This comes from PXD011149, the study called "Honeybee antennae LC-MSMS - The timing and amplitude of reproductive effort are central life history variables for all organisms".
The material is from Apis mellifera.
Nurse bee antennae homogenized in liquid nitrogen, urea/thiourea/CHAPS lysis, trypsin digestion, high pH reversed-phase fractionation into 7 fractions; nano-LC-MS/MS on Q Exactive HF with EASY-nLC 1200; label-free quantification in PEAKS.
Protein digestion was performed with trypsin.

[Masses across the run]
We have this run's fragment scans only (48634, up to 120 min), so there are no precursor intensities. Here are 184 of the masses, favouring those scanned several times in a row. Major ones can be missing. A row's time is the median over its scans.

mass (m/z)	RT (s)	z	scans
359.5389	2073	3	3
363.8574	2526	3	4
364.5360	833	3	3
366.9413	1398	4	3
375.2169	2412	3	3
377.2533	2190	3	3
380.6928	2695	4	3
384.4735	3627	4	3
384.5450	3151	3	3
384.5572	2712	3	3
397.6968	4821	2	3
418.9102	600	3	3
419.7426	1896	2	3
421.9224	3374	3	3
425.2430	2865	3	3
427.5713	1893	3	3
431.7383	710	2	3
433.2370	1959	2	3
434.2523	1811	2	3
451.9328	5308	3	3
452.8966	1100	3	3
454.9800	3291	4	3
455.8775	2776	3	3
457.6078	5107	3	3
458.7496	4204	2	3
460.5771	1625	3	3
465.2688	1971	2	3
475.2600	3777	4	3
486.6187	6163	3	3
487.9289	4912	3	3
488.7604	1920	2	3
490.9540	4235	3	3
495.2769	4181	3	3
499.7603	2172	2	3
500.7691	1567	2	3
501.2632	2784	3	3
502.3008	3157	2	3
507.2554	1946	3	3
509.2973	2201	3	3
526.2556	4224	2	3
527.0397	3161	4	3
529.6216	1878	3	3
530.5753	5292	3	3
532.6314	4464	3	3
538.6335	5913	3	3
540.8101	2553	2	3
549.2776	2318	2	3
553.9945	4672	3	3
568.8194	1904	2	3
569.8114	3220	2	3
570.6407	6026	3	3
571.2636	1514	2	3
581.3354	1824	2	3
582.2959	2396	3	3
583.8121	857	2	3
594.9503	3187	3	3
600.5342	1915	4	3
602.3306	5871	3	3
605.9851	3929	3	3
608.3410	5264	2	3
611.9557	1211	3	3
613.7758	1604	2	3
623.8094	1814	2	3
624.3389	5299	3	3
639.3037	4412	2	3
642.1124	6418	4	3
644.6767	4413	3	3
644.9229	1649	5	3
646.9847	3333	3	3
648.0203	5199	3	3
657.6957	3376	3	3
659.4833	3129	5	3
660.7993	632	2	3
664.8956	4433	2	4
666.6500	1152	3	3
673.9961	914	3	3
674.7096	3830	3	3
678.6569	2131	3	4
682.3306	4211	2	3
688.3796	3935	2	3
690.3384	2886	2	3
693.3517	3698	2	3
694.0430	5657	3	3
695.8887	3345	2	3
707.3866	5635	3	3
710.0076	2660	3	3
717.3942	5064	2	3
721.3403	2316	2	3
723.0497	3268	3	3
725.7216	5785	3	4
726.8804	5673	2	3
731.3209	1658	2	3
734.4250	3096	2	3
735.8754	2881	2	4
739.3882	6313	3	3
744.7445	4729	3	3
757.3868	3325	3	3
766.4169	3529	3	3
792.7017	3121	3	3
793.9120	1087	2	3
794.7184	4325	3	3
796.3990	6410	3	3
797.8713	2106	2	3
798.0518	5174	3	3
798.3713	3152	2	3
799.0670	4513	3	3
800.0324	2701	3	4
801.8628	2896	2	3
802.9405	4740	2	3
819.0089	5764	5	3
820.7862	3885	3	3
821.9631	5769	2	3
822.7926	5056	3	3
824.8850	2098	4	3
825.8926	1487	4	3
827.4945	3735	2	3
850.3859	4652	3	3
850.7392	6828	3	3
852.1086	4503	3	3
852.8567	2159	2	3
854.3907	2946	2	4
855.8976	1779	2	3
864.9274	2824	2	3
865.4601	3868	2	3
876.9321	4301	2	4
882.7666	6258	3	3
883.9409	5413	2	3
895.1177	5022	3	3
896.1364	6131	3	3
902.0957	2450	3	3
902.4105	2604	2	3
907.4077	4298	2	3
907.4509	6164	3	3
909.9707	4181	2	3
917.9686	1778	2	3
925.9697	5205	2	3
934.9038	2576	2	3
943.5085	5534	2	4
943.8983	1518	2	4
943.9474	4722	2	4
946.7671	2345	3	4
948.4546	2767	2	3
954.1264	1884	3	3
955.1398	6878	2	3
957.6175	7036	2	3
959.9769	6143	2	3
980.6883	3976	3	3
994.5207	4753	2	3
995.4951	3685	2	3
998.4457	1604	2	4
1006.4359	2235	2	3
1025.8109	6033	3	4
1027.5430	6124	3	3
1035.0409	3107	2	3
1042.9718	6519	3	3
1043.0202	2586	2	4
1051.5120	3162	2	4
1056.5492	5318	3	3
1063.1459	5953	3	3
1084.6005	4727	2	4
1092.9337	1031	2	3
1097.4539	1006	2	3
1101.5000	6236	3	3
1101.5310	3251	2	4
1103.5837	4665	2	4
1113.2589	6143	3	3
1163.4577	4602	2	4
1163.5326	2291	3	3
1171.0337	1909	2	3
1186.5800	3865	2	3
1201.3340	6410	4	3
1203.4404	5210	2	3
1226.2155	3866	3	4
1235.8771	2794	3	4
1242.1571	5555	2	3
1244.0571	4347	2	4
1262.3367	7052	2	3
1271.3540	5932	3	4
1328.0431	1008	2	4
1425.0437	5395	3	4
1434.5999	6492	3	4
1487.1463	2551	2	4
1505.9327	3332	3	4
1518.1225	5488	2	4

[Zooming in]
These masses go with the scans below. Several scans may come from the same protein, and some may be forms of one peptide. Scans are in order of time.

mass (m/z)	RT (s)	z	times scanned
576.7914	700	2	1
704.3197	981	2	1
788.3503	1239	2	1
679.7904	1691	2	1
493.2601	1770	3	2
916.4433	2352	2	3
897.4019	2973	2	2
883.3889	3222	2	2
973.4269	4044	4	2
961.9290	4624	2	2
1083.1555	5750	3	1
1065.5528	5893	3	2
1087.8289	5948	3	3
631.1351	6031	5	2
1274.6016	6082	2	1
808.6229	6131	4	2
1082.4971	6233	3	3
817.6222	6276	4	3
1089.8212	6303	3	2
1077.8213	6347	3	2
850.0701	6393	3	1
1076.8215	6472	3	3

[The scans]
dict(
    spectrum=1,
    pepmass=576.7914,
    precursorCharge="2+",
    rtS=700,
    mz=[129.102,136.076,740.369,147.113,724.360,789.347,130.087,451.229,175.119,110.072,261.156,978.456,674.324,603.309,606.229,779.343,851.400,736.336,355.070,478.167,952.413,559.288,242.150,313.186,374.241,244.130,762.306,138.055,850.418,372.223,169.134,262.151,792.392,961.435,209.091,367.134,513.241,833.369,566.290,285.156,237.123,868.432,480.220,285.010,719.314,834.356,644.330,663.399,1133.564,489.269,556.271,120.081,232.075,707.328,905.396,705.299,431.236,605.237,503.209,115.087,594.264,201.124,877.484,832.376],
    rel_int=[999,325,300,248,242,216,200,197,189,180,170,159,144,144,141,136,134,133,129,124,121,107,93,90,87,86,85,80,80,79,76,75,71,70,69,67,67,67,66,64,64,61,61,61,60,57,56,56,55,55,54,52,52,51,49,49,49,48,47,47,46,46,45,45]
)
Matched peaks:
129.102	a1
740.369	y6
147.113	y1
130.087	y1-NH3
110.072	immonium H
261.156	y2
603.309	y5
779.343	b6
851.400	y7-NH3
374.241	y3
244.130	y2-NH3
850.418	y7-H2O
367.134	internal HND
285.156	b2
868.432	y7
480.220	internal HNDL
489.269	y4
Plausible peptides:
1. [Carbamyl]-IQQHNDLNK (prob. 85%)
Protein: Uncharacterized protein LOC102656594 (LOC102656594, A0A7M7GU45)

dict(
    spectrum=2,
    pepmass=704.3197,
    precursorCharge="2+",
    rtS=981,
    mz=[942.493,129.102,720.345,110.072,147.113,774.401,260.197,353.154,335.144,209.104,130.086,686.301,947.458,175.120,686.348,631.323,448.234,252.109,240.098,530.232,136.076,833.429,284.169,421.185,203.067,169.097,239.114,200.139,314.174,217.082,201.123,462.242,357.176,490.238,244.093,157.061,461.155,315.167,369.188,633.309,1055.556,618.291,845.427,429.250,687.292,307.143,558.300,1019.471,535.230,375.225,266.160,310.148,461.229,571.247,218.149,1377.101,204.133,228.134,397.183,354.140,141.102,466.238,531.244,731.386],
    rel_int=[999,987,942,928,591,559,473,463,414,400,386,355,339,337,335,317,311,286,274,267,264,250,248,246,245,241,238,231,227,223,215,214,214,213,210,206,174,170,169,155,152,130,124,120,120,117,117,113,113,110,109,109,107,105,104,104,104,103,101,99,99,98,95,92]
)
Matched peaks:
129.102	y1-H2O
720.345	y6
147.113	y1
260.197	y2
130.086	y1-NH3
947.458	y8
833.429	y7
203.067	b2
461.155	internal SEED
315.167	internal NIS
633.309	y5
687.292	b6
375.225	y3
Plausible peptides:
1. SDEQNISEEDIK via the M+1 peak (prob. 99%)
Protein: Cilia- and flagella-associated protein 36 (100576859, A0A7M7GWV7)

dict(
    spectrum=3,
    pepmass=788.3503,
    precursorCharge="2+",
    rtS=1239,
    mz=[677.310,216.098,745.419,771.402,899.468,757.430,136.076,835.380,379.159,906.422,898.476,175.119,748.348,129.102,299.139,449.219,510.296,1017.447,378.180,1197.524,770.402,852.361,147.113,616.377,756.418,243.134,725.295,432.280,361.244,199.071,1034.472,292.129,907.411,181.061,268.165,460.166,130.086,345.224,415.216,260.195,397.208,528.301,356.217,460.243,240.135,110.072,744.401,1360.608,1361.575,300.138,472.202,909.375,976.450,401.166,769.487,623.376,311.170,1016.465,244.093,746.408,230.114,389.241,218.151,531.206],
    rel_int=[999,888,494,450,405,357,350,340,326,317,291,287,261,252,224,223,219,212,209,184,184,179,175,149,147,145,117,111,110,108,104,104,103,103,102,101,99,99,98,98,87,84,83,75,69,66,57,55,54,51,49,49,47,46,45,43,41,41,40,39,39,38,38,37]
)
Matched peaks:
677.310	y6
216.098	b2
136.076	immonium Y
835.380	y8
379.159	b3
906.422	y9
748.348	y7
129.102	y1-H2O
449.219	y4
1017.447	y10-NH3
378.180	y3
1197.524	y11
147.113	y1
199.071	b2-NH3
1034.472	y10
292.129	internal QY
460.166	internal PMAC[Carbamidomethyl]
130.086	y1-NH3
1360.608	y12
300.138	internal APM
1016.465	y10-H2O
230.114	internal ASA
218.151	y2
531.206	internal PMAC[Carbamidomethyl]A
Plausible peptides:
1. SQYYQASAPMAC[Carbamidomethyl]AK (prob. 99%)
Protein: Uncharacterized protein LOC102656594 (LOC102656594, A0A7M7GU45)

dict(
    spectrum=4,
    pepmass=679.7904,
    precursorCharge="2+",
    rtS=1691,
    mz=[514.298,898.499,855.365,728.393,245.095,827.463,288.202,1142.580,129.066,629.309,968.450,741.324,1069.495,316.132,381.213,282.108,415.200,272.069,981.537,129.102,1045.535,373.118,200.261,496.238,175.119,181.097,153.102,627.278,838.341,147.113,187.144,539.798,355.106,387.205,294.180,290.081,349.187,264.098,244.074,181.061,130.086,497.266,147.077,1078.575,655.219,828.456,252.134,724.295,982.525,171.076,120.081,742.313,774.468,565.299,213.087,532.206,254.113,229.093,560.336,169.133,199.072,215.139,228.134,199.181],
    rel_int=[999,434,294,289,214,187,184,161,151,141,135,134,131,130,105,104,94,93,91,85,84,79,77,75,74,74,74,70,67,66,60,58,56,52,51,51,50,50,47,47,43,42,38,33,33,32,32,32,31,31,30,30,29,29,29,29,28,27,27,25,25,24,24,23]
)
Matched peaks:
855.365	y7
968.450	y8
741.324	y6
1069.495	y9
381.213	y3
272.069	b2-H2O
129.102	y1-H2O
373.118	b3-H2O
496.238	y4
627.278	y5
838.341	y7-NH3
147.113	y1
294.180	y2
290.081	b2
130.086	y1-NH3
724.295	y6-NH3
120.081	immonium F
Plausible peptides:
1. EC[Carbamidomethyl]TLNNMDSFK (prob. 99%)
Protein: Uncharacterized protein LOC102656594 (LOC102656594, A0A7M7GU45)
Probable second peptide in the scan: TDPM[Oxidation]AVVDPELR (2+), giving y1 175.119, y2 288.202, y4 514.298, b5 532.206, y6 728.393, y7 827.463, y8 898.499, y9 1045.535, y10 1142.580

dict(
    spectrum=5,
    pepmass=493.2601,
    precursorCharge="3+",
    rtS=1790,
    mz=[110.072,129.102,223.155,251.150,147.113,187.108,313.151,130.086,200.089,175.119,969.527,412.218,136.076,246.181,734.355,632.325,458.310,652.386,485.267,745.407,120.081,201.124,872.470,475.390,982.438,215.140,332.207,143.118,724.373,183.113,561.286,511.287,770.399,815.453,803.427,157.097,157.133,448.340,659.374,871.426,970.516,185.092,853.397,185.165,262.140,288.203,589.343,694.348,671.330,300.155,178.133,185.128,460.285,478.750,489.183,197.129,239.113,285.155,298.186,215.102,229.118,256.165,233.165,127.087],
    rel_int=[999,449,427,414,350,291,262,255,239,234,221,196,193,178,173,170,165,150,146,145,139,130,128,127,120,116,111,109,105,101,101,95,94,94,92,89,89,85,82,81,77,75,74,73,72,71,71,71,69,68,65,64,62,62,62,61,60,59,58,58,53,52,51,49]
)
Matched peaks:
110.072	immonium H
129.102	y1-H2O
223.155	a2
251.150	b2
147.113	y1
130.086	y1-NH3
246.181	y2
734.355	y6
332.207	b3-H2O
853.397	y7-H2O
589.343	b6-H2O
478.750	b9-H2O++
489.183	internal TEEE
256.165	internal VGV
Plausible peptides:
1. HLVGVTHTEEEVK (prob. 90%)
Protein: Cytochrome c1, heme protein, mitochondrial (413605, A0A7M7R6S0)

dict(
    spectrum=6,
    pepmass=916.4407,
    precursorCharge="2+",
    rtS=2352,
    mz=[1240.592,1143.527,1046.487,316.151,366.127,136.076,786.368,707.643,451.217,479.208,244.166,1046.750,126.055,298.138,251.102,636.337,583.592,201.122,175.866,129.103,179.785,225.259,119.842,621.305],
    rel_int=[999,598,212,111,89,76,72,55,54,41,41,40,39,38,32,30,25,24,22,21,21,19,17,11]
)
Matched peaks:
1240.592	y11
1143.527	y10
1046.487	y9
316.151	b3
366.127	internal SDY
136.076	immonium Y
786.368	y7
451.217	a4
479.208	b4
298.138	b3-H2O
201.122	b2
Plausible peptides:
1. LSDYIPPPYPNEEAAR (prob. 90%)
Protein: Cytochrome c1, heme protein, mitochondrial (413605, A0A7M7R6S0)

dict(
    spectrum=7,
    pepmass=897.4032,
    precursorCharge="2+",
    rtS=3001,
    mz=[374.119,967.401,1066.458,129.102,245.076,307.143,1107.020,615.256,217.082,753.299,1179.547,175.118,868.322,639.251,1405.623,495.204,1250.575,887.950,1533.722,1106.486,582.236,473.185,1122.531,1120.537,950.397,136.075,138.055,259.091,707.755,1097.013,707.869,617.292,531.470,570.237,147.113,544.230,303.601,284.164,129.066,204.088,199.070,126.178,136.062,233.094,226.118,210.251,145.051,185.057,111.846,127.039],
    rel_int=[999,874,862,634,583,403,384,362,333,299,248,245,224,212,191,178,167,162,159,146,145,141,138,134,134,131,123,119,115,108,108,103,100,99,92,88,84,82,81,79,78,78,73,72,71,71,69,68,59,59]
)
Matched peaks:
374.119	b3
967.401	y9
1066.458	y10
129.102	y1-H2O
245.076	b2
307.143	y2
615.256	b6
217.082	a2
753.299	y7
1179.547	y11
868.322	y8
639.251	y6
495.204	y4
1250.575	y12
582.236	y5
473.185	b4
259.091	internal EE
617.292	y12-NH3++
147.113	y1
544.230	b5
Plausible peptides:
1. DEEVAALVVDNGSGMC[Carbamidomethyl]K (prob. 99%)
Protein: Actin related protein 1 (406122, A0A7M6UW32)

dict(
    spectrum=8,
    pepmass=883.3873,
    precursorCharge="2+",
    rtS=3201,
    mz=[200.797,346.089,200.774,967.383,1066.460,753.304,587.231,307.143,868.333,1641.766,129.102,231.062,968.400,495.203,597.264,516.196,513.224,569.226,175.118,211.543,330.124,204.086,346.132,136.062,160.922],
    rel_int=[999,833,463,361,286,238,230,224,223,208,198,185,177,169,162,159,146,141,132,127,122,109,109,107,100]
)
Matched peaks:
346.089	b3
967.383	y9
1066.460	y10
753.304	y7
587.231	b6
307.143	y2
868.333	y8
129.102	y1-H2O
231.062	b2
495.203	y4
516.196	b5
569.226	b6-H2O
Plausible peptides:
1. DDDVAALVVDNGSGMC[Carbamidomethyl]K (prob. 99%)
Protein: a variant or close relative of Actin related protein 1 (406122, A0A7M6UW32)

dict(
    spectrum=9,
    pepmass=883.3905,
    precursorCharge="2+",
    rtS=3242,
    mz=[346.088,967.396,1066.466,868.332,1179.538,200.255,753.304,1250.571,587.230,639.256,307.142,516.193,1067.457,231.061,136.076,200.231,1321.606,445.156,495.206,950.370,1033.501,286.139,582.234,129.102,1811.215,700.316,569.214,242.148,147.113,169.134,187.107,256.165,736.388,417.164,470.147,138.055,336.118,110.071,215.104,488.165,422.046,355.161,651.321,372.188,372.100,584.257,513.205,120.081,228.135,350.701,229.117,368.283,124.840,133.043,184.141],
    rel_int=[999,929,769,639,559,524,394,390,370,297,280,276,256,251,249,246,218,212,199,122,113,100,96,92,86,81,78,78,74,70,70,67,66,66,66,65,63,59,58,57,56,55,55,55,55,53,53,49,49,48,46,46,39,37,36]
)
Same precursor as scan 8. Shared peaks include that scan's b5, b6, y2, y4, y7, y8, y9 and y10.
Matched peaks:
346.088	b3
967.396	y9
1066.466	y10
868.332	y8
1179.538	y11
753.304	y7
1250.571	y12
587.230	b6
639.256	y6
307.142	y2
516.193	b5
231.061	b2
1321.606	y13
445.156	b4
495.206	y4
950.370	y9-NH3
286.139	internal DVA
582.234	y5
129.102	y1-H2O
700.316	b7
569.214	b6-H2O
242.148	internal VAA
147.113	y1
187.107	internal DV-CO
256.165	internal AAL
417.164	a4
215.104	internal DV
133.043	immonium C(cam)
Plausible peptides:
1. DDDVAALVVDNGSGMC[Carbamidomethyl]K (prob. 99%)
Protein: a variant or close relative of Actin related protein 1 (406122, A0A7M6UW32)

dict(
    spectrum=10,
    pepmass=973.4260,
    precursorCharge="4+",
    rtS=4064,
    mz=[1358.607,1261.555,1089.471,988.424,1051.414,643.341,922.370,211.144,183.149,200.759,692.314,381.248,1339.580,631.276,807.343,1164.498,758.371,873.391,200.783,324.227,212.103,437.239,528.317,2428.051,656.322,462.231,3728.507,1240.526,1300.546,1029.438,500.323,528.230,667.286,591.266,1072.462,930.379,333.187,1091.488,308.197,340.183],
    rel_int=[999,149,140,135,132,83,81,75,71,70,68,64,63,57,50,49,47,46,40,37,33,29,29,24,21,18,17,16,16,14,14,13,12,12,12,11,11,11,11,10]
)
Matched peaks: none made
Plausible peptides: not identified

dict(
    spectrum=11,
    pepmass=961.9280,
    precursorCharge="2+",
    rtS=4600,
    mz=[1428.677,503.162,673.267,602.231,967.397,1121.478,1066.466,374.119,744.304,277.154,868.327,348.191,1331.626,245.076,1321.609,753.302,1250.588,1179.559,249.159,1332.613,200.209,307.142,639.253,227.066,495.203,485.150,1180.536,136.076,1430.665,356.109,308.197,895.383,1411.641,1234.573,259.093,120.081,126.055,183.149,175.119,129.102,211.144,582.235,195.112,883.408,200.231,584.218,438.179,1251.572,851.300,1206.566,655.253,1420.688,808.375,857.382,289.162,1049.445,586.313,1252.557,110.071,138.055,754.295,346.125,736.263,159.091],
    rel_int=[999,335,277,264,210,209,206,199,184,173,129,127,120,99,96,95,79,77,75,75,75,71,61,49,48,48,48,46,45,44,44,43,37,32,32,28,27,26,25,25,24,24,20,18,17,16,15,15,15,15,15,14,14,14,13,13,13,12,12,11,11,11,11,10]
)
Against scan 7, this peptide measures about 129.05 Da heavier. Recurring here: scan 7's y5, y6, y7, y8, y9, y10, y11 and y12. Shifted by that mass: that scan's b2 to 374.119 (b3 here), b3 to 503.162 (b4 here), b4 to 602.231 (b5 here), b5 to 673.267 (b6 here), b6 to 744.304 (b7 here).
Matched peaks:
503.162	b4
673.267	b6
602.231	b5
967.397	y9
1066.466	y10
374.119	b3
744.304	b7
868.327	y8
245.076	b2
1321.609	y13
753.302	y7
1250.588	y12
1179.559	y11
307.142	y2
639.253	y6
227.066	b2-H2O
495.203	y4
485.150	b4-H2O
356.109	b3-H2O
259.093	internal EE
129.102	y1-H2O
582.235	y5
584.218	b5-H2O
438.179	y3
851.300	y8-NH3
655.253	b6-H2O
1420.688	y14
857.382	b8
1049.445	y10-NH3
346.125	a3
Plausible peptides:
1. [Acetyl]-SDEEVAALVVDNGSGMC[Carbamidomethyl]K (prob. 99%)
Protein: Actin related protein 1 (406122, A0A7M6UW32)
Probable second peptide in the scan: IYAFPPLPESFNEENR (2+), giving y1 175.119, b2 277.154, y2 289.162, b3 348.191, y9 1121.478, y10 1234.573, y11 1331.626, y12 1428.677

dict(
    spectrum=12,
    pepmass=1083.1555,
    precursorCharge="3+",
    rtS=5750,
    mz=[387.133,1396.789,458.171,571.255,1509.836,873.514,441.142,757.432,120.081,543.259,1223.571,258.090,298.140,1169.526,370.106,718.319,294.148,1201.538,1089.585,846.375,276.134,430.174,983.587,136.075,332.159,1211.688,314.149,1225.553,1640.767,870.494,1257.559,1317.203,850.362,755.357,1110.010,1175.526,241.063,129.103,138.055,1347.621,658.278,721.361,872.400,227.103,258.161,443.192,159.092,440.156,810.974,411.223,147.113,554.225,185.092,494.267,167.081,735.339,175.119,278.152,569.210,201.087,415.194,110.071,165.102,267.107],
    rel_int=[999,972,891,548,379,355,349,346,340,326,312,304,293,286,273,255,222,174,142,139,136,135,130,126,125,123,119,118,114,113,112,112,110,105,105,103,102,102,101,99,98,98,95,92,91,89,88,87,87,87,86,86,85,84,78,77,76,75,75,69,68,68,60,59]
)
Matched peaks:
387.133	b3
458.171	b4
571.255	b5
120.081	immonium F
543.259	a5
1223.571	y10
258.090	b2
298.140	internal PEA
718.319	b6
1201.538	y21++
846.375	b7
430.174	a4
136.075	immonium Y
332.159	internal PSF
314.149	internal PSF-H2O
129.103	y1-H2O
1347.621	b12
440.156	b4-H2O
411.223	internal PEAL
147.113	y1
278.152	y2
110.071	immonium H
Plausible peptides:
1. C[Carbamidomethyl]PEALFQPSFLGM[Oxidation]EAC[Carbamidomethyl]GIHETTYNSIMK (prob. 60%)
2. C[Carbamidomethyl]PEALFQPSFLGMEAC[Carbamidomethyl]GIHETTYNSIM[Oxidation]K (prob. 30%)
The peaks do not settle the modification site.
Protein: Actin related protein 1 (406122, A0A7M6UW32)

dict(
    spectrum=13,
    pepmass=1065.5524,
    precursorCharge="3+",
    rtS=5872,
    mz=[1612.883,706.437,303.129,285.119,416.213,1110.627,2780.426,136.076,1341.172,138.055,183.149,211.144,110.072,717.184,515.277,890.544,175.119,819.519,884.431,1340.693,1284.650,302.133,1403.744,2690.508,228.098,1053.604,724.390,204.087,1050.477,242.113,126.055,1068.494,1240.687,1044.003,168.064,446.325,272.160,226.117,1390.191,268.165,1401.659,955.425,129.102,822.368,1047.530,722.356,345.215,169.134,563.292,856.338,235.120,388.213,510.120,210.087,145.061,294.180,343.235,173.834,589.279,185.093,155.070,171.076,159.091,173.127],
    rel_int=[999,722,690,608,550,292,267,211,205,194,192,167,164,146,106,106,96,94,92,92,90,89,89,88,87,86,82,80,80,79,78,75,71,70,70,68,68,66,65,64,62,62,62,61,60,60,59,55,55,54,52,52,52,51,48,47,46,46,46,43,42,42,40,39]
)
Matched peaks:
1612.883	y14
706.437	y6
303.129	b3
285.119	b3-H2O
416.213	b4
1110.627	y10
136.076	immonium Y
183.149	internal PI-CO
211.144	internal PI
110.072	immonium H
515.277	b5
890.544	y8
175.119	y1
819.519	y7
1340.693	y25++
1284.650	b25-H2O++
228.098	b2-H2O
1053.604	y9
272.160	internal TGI
345.215	y6-NH3++
235.120	internal PH
145.061	b1
Plausible peptides:
1. [Carbamyl]-TTGIVLDSGDGVSHTVPIYEGYALPHAILR (prob. 40%)
Protein: Actin related protein 1 (406122, A0A7M6UW32), if the peptide is right

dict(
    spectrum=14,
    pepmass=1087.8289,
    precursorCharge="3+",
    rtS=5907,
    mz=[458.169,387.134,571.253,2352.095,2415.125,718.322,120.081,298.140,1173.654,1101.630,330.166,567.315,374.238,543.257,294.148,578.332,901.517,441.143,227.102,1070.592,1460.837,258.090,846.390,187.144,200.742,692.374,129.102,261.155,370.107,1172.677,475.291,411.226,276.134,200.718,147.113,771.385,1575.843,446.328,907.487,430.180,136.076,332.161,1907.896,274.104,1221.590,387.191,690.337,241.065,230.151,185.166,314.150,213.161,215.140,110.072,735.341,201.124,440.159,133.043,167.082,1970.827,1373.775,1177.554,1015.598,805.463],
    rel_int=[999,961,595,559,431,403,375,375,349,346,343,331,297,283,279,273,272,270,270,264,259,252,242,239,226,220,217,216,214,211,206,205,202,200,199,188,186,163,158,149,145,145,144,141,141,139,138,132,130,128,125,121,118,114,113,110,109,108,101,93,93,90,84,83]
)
Matched peaks:
458.169	b4
387.134	b3
571.253	b5
2352.095	y21-CH4SO
718.322	b6
120.081	immonium F
298.140	internal PEA
330.166	internal ETV
543.257	a5
258.090	b2
129.102	y1-H2O
411.226	internal PEAL
147.113	y1
136.076	immonium Y
332.161	internal PSF
1221.590	y10
314.150	internal PSF-H2O
110.072	immonium H
440.159	b4-H2O
133.043	a1
Plausible peptides:
1. C[Carbamidomethyl]PEALFQPSFLGM[Oxidation]ESC[Carbamidomethyl]GIHETVYNSIMK (prob. 60%)
2. C[Carbamidomethyl]PEALFQPSFLGMESC[Carbamidomethyl]GIHETVYNSIM[Oxidation]K (prob. 25%)
The peaks do not settle the modification site.
Protein: a variant or close relative of Actin related protein 1 (406122, A0A7M6UW32)

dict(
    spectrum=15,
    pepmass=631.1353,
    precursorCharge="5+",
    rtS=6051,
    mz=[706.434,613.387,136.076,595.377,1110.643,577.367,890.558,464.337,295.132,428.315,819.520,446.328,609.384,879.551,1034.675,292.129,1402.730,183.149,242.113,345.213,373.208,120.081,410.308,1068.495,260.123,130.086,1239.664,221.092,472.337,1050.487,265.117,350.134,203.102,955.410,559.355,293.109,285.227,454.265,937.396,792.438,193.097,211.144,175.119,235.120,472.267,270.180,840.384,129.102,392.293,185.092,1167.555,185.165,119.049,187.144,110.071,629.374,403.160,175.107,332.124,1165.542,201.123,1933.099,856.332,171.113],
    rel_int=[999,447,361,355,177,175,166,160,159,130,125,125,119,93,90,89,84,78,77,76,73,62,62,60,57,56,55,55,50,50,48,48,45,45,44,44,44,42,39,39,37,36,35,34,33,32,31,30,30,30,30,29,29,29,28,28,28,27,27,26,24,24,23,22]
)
Matched peaks:
706.434	y6
136.076	immonium Y
1110.643	y10
890.558	y8
819.520	y7
609.384	y5
292.129	internal GYA
183.149	internal PI-CO
242.113	b3-H2O
345.213	a4
373.208	b4
260.123	b3
221.092	internal GY
350.134	internal YEG
203.102	b2
454.265	b5-H2O
193.097	internal GY-CO
211.144	internal PI
175.119	y1
235.120	internal PH
270.180	internal GIV
185.092	b2-H2O
110.071	immonium H
175.107	a2
332.124	internal YEG-H2O
201.123	internal TV
171.113	internal GI
Plausible peptides:
1. TTGIVLDSGDGVSHTVPIYEGYALPHAILR (prob. 90%)
Protein: Actin related protein 1 (406122, A0A7M6UW32)

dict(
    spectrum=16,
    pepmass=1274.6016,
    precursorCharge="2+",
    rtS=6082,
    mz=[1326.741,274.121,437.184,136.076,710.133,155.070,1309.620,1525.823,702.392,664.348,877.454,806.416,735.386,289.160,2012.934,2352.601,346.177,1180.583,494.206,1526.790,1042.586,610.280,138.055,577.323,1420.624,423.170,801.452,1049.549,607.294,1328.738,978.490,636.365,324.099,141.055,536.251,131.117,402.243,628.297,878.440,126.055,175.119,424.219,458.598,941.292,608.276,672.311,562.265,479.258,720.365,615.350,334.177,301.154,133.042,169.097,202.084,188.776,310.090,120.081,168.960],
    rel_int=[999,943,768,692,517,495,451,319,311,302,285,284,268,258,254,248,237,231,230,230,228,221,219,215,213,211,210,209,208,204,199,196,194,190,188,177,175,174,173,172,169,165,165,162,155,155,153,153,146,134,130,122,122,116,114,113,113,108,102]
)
Matched peaks:
274.121	b2
437.184	b3
136.076	immonium Y
1309.620	y13
664.348	y6
877.454	y9
806.416	y8
735.386	y7
2012.934	y19
1180.583	y12
494.206	internal C[Carbamidomethyl]YVA
577.323	y5
423.170	internal C[Carbamidomethyl]YV
1049.549	y11
607.294	b5
536.251	b4
720.365	b6
334.177	internal YVA
133.042	immonium C(cam)
120.081	immonium F
Plausible peptides:
1. LC[Carbamidomethyl]YVALDFEQEMATAAASTSLEK (prob. 99%)
Protein: a variant or close relative of Actin related protein 1 (406122, A0A7M6UW32)

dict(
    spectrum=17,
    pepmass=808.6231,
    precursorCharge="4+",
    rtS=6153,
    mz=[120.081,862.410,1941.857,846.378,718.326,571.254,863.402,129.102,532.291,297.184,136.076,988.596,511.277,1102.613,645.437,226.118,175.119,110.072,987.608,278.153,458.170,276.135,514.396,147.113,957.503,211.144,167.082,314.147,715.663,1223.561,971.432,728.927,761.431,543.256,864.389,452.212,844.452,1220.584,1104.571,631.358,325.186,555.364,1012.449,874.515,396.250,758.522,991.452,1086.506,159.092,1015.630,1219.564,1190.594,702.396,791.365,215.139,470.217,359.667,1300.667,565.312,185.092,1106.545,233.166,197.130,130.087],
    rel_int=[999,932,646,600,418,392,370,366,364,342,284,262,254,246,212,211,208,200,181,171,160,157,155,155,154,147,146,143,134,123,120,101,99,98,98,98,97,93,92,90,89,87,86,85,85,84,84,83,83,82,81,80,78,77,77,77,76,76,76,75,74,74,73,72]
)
Matched peaks:
120.081	immonium F
1941.857	y17
846.378	b7
718.326	b6
571.254	b5
129.102	y1-H2O
136.076	immonium Y
110.072	immonium H
278.153	y2
458.170	b4
147.113	y1
1223.561	y10
971.432	y17++
543.256	a5
1012.449	b9-H2O
1086.506	y9
130.087	y1-NH3
Plausible peptides:
1. C[Carbamidomethyl]PEALFQPSFLGMEAC[Carbamidomethyl]GIHETTYNSIMK (prob. 90%)
Protein: Actin related protein 1 (406122, A0A7M6UW32)

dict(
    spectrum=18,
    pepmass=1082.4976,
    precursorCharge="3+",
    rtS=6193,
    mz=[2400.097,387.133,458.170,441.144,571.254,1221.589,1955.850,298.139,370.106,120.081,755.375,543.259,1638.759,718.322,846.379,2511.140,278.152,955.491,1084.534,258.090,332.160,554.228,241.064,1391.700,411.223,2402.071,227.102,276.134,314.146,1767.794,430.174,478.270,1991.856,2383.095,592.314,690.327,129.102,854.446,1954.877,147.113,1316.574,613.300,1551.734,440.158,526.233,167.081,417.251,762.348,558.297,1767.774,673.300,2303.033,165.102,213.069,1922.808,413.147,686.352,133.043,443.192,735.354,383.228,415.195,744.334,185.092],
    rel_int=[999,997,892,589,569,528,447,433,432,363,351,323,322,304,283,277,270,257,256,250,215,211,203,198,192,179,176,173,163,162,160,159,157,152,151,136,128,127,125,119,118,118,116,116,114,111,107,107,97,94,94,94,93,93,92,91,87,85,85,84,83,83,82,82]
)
Matched peaks:
2400.097	y21
387.133	b3
458.170	b4
571.254	b5
1221.589	y10
1955.850	y17
298.139	internal PEA
120.081	immonium F
755.375	y6
543.259	a5
1638.759	y14
718.322	b6
846.379	b7
2511.140	y22-NH3
278.152	y2
955.491	y8
1084.534	y9
258.090	b2
332.160	internal PSF
1391.700	y12
411.223	internal PEAL
227.102	internal PE
276.134	internal FQ
1767.794	y15
430.174	a4
478.270	y4
592.314	y5
690.327	a6
129.102	y1-H2O
854.446	y7
147.113	y1
1551.734	y13
440.158	b4-H2O
167.081	internal PS-H2O
2303.033	y20
686.352	internal PEALFQ
133.043	a1
185.092	internal PS
Plausible peptides:
1. C[Carbamidomethyl]PEALFQPSFLGMESC[Carbamidomethyl]GIHETVYNSIMK (prob. 99%)
Protein: a variant or close relative of Actin related protein 1 (406122, A0A7M6UW32)

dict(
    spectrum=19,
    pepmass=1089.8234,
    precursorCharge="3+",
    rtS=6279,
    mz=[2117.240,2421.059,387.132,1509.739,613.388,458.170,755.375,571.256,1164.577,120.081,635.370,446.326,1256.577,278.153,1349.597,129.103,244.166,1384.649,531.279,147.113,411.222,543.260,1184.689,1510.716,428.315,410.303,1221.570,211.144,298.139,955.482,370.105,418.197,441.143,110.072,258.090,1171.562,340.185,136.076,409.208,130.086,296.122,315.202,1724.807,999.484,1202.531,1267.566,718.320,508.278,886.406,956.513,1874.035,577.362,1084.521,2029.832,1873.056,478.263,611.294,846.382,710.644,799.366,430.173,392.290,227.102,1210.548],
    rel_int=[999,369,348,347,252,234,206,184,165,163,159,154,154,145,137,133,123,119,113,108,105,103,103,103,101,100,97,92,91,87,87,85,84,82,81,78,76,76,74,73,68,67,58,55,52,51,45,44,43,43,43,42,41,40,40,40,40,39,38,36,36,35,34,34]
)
Matched peaks:
387.132	b3
458.170	b4
755.375	y6
120.081	immonium F
1256.577	y22-H2O++
278.153	y2
129.103	y1-H2O
147.113	y1
298.139	internal PEA
110.072	immonium H
258.090	b2
136.076	immonium Y
130.086	y1-NH3
430.173	a4
Plausible peptides:
1. C[Carbamidomethyl]PEAMFQPSFLGMESC[Carbamidomethyl]GIHETTYNSIMK via the M+2 peak (prob. 85%)
Protein: a variant or close relative of Actin related protein 1 (406122, A0A7M6UW32)

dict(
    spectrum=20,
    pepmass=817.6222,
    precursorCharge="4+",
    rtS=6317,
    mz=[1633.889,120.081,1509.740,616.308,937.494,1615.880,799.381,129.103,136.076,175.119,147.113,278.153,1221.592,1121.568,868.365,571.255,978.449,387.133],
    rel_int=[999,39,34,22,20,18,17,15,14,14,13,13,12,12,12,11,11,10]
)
Matched peaks: none made
Plausible peptides: not identified

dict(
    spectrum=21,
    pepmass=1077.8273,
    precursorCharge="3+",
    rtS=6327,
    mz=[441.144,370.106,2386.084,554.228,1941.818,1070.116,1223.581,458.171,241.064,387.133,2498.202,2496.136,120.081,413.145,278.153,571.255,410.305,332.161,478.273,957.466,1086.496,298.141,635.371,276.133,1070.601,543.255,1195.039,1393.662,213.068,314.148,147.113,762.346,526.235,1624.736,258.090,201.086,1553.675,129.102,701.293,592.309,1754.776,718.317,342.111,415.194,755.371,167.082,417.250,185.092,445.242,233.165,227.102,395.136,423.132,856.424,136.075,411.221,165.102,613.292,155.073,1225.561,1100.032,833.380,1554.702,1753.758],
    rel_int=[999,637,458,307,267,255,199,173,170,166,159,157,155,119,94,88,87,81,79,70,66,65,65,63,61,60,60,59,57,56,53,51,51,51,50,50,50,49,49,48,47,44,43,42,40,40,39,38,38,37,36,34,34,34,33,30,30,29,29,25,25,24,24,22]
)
The same neutral mass as scan 17, at another charge, but 3 min later. Recurring here: that scan's b4, b5, b6, y1, y2, y9, y10 and y17.
Matched peaks:
2386.084	y21
1941.818	y17
1223.581	y10
458.171	b4
387.133	b3
2496.136	y22-H2O
120.081	immonium F
278.153	y2
571.255	b5
332.161	internal PSF
478.273	y4
957.466	y8
1086.496	y9
298.141	internal PEA
543.255	a5
1393.662	y12
314.148	internal PSF-H2O
147.113	y1
1624.736	y14
258.090	b2
129.102	y1-H2O
592.309	y5
718.317	b6
755.371	y6
445.242	internal PSFL
856.424	y7
136.075	immonium Y
411.221	internal PEAL
1753.758	y15
Plausible peptides:
1. C[Carbamidomethyl]PEALFQPSFLGMEAC[Carbamidomethyl]GIHETTYNSIMK (prob. 99%)
Protein: Actin related protein 1 (406122, A0A7M6UW32)

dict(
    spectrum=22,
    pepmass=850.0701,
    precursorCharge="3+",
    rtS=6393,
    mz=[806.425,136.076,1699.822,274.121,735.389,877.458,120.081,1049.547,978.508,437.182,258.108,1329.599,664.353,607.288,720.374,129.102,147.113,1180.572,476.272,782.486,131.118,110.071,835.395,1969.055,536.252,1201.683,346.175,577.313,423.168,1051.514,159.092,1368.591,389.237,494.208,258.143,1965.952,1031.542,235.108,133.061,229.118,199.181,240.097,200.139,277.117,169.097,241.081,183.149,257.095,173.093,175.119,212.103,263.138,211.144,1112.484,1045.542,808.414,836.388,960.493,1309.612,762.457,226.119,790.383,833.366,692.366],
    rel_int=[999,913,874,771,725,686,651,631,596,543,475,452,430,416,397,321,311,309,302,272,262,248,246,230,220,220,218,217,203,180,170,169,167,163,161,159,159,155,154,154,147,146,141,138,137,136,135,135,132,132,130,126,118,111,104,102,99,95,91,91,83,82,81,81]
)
Same neutral mass as scan 16, at another charge, but 5 min later. Recurring here: scan 16's y5, y6, y7, y8, y9, y11, y12 and y13.
Matched peaks:
806.425	y8
136.076	immonium Y
274.121	b2
735.389	y7
877.458	y9
120.081	immonium F
1049.547	y11
978.508	y10
437.182	b3
258.108	internal EQ
664.353	y6
607.288	b5
720.374	b6
129.102	y1-H2O
147.113	y1
1180.572	y12
476.272	y4
835.395	b7
536.252	b4
577.313	y5
423.168	internal C[Carbamidomethyl]YV
1368.591	b11
389.237	y3
494.208	internal C[Carbamidomethyl]YVA
258.143	y2-H2O
1031.542	y11-H2O
229.118	internal LD
240.097	internal EQ-H2O
277.117	internal FE
173.093	internal AT
263.138	internal YV
960.493	y10-H2O
1309.612	y13
Plausible peptides:
1. LC[Carbamidomethyl]YVALDFEQEMATAAASTSLEK (prob. 99%)
Protein: a variant or close relative of Actin related protein 1 (406122, A0A7M6UW32)

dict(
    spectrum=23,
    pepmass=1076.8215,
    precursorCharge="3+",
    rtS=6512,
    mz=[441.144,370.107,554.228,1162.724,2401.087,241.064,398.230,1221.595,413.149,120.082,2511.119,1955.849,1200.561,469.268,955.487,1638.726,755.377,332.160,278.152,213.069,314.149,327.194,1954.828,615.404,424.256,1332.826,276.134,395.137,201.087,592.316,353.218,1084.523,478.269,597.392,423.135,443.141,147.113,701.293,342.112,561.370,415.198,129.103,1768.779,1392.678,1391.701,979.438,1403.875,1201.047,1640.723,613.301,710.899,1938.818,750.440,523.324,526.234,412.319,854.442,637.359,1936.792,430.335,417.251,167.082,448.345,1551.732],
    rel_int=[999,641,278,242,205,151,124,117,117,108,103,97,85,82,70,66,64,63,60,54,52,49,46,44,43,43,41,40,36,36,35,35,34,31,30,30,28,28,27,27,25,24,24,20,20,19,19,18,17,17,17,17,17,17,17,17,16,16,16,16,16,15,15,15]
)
Compared with scan 18, this peptide measures about 17.03 Da lighter. Recurring here: scan 18's y6, y7, y8, y9, y10, y12, y13 and y17. Moved by the same mass: scan 18's b2 to 241.064, b3 to 370.107, b4 to 441.144, b5 to 554.228, b6 to 701.293.
Matched peaks:
441.144	b4
370.107	b3
554.228	b5
241.064	b2
1221.595	y10
413.149	a4
120.082	immonium F
2511.119	y22-NH3
1955.849	y17
1200.561	y21++
955.487	y8
755.377	y6
332.160	internal PSF
278.152	y2
213.069	a2
314.149	internal PSF-H2O
276.134	internal FQ
201.087	internal EA
592.316	y5
1084.523	y9
478.269	y4
423.135	b4-H2O
147.113	y1
701.293	b6
342.112	a3
129.103	y1-H2O
1391.701	y12
1938.818	y17-NH3
526.234	a5
854.442	y7
1551.732	y13
Plausible peptides:
1. C[Pyro-carbamidomethyl]PEALFQPSFLGMESC[Carbamidomethyl]GIHETVYNSIMK (prob. 75%)
Protein: a variant or close relative of Actin related protein 1 (406122, A0A7M6UW32), if the peptide is right

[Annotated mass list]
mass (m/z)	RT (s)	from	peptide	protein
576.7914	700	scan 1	[Carbamyl]-IQQHNDLNK	Uncharacterized protein LOC102656594 (A0A7M7GU45)
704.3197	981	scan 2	SDEQNISEEDIK via the M+1 peak	Cilia- and flagella-associated protein 36 (A0A7M7GWV7)
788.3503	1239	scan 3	SQYYQASAPMAC[Carbamidomethyl]AK	Uncharacterized protein LOC102656594 (A0A7M7GU45)
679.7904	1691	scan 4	EC[Carbamidomethyl]TLNNMDSFK	Uncharacterized protein LOC102656594 (A0A7M7GU45)
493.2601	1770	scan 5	HLVGVTHTEEEVK	Cytochrome c1, heme protein, mitochondrial (A0A7M7R6S0)
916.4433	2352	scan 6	LSDYIPPPYPNEEAAR	Cytochrome c1, heme protein, mitochondrial (A0A7M7R6S0)
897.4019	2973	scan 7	DEEVAALVVDNGSGMC[Carbamidomethyl]K	Actin related protein 1 (A0A7M6UW32)
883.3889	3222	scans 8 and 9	DDDVAALVVDNGSGMC[Carbamidomethyl]K	a variant or close relative of Actin related protein 1 (A0A7M6UW32)
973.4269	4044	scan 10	unknown	-
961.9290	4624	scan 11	[Acetyl]-SDEEVAALVVDNGSGMC[Carbamidomethyl]K	Actin related protein 1 (A0A7M6UW32)
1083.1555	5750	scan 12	C[Carbamidomethyl]PEALFQPSFLGM[Oxidation]EAC[Carbamidomethyl]GIHETTYNSIMK (site uncertain)	Actin related protein 1 (A0A7M6UW32)
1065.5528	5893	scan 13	[Carbamyl]-TTGIVLDSGDGVSHTVPIYEGYALPHAILR (only a guess)	Actin related protein 1 (A0A7M6UW32), if the peptide is right
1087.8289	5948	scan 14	C[Carbamidomethyl]PEALFQPSFLGM[Oxidation]ESC[Carbamidomethyl]GIHETVYNSIMK (site uncertain)	a variant or close relative of Actin related protein 1 (A0A7M6UW32)
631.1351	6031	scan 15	TTGIVLDSGDGVSHTVPIYEGYALPHAILR	Actin related protein 1 (A0A7M6UW32)
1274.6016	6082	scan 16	LC[Carbamidomethyl]YVALDFEQEMATAAASTSLEK	a variant or close relative of Actin related protein 1 (A0A7M6UW32)
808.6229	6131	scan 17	C[Carbamidomethyl]PEALFQPSFLGMEAC[Carbamidomethyl]GIHETTYNSIMK	Actin related protein 1 (A0A7M6UW32)
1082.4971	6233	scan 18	C[Carbamidomethyl]PEALFQPSFLGMESC[Carbamidomethyl]GIHETVYNSIMK	a variant or close relative of Actin related protein 1 (A0A7M6UW32)
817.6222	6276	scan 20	unknown	-
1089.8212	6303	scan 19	C[Carbamidomethyl]PEAMFQPSFLGMESC[Carbamidomethyl]GIHETTYNSIMK via the M+2 peak	a variant or close relative of Actin related protein 1 (A0A7M6UW32)
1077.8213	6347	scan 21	C[Carbamidomethyl]PEALFQPSFLGMEAC[Carbamidomethyl]GIHETTYNSIMK	Actin related protein 1 (A0A7M6UW32)
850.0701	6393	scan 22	LC[Carbamidomethyl]YVALDFEQEMATAAASTSLEK	a variant or close relative of Actin related protein 1 (A0A7M6UW32)
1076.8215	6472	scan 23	C[Pyro-carbamidomethyl]PEALFQPSFLGMESC[Carbamidomethyl]GIHETVYNSIMK (uncertain)	a variant or close relative of Actin related protein 1 (A0A7M6UW32), if the peptide is right

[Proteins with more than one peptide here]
- Scans 1, 3 and 4: 3 peptides of Uncharacterized protein LOC102656594 (LOC102656594, A0A7M7GU45). These scans cover residues 48-58, 61-69 and 79-92 of its 173 residues.
- Scans 5 and 6: 2 peptides of Cytochrome c1, heme protein, mitochondrial (413605, A0A7M7R6S0). These scans cover residues 116-128 and 153-168 of its 311 residues.
- Scans 7, 8, 9, 11, 12, 14, 15, 16, 17, 18, 19, 21 and 22: 8 peptides of Actin related protein 1 (406122, A0A7M6UW32) or of its close relatives. Scans 13 and 23 may belong here too.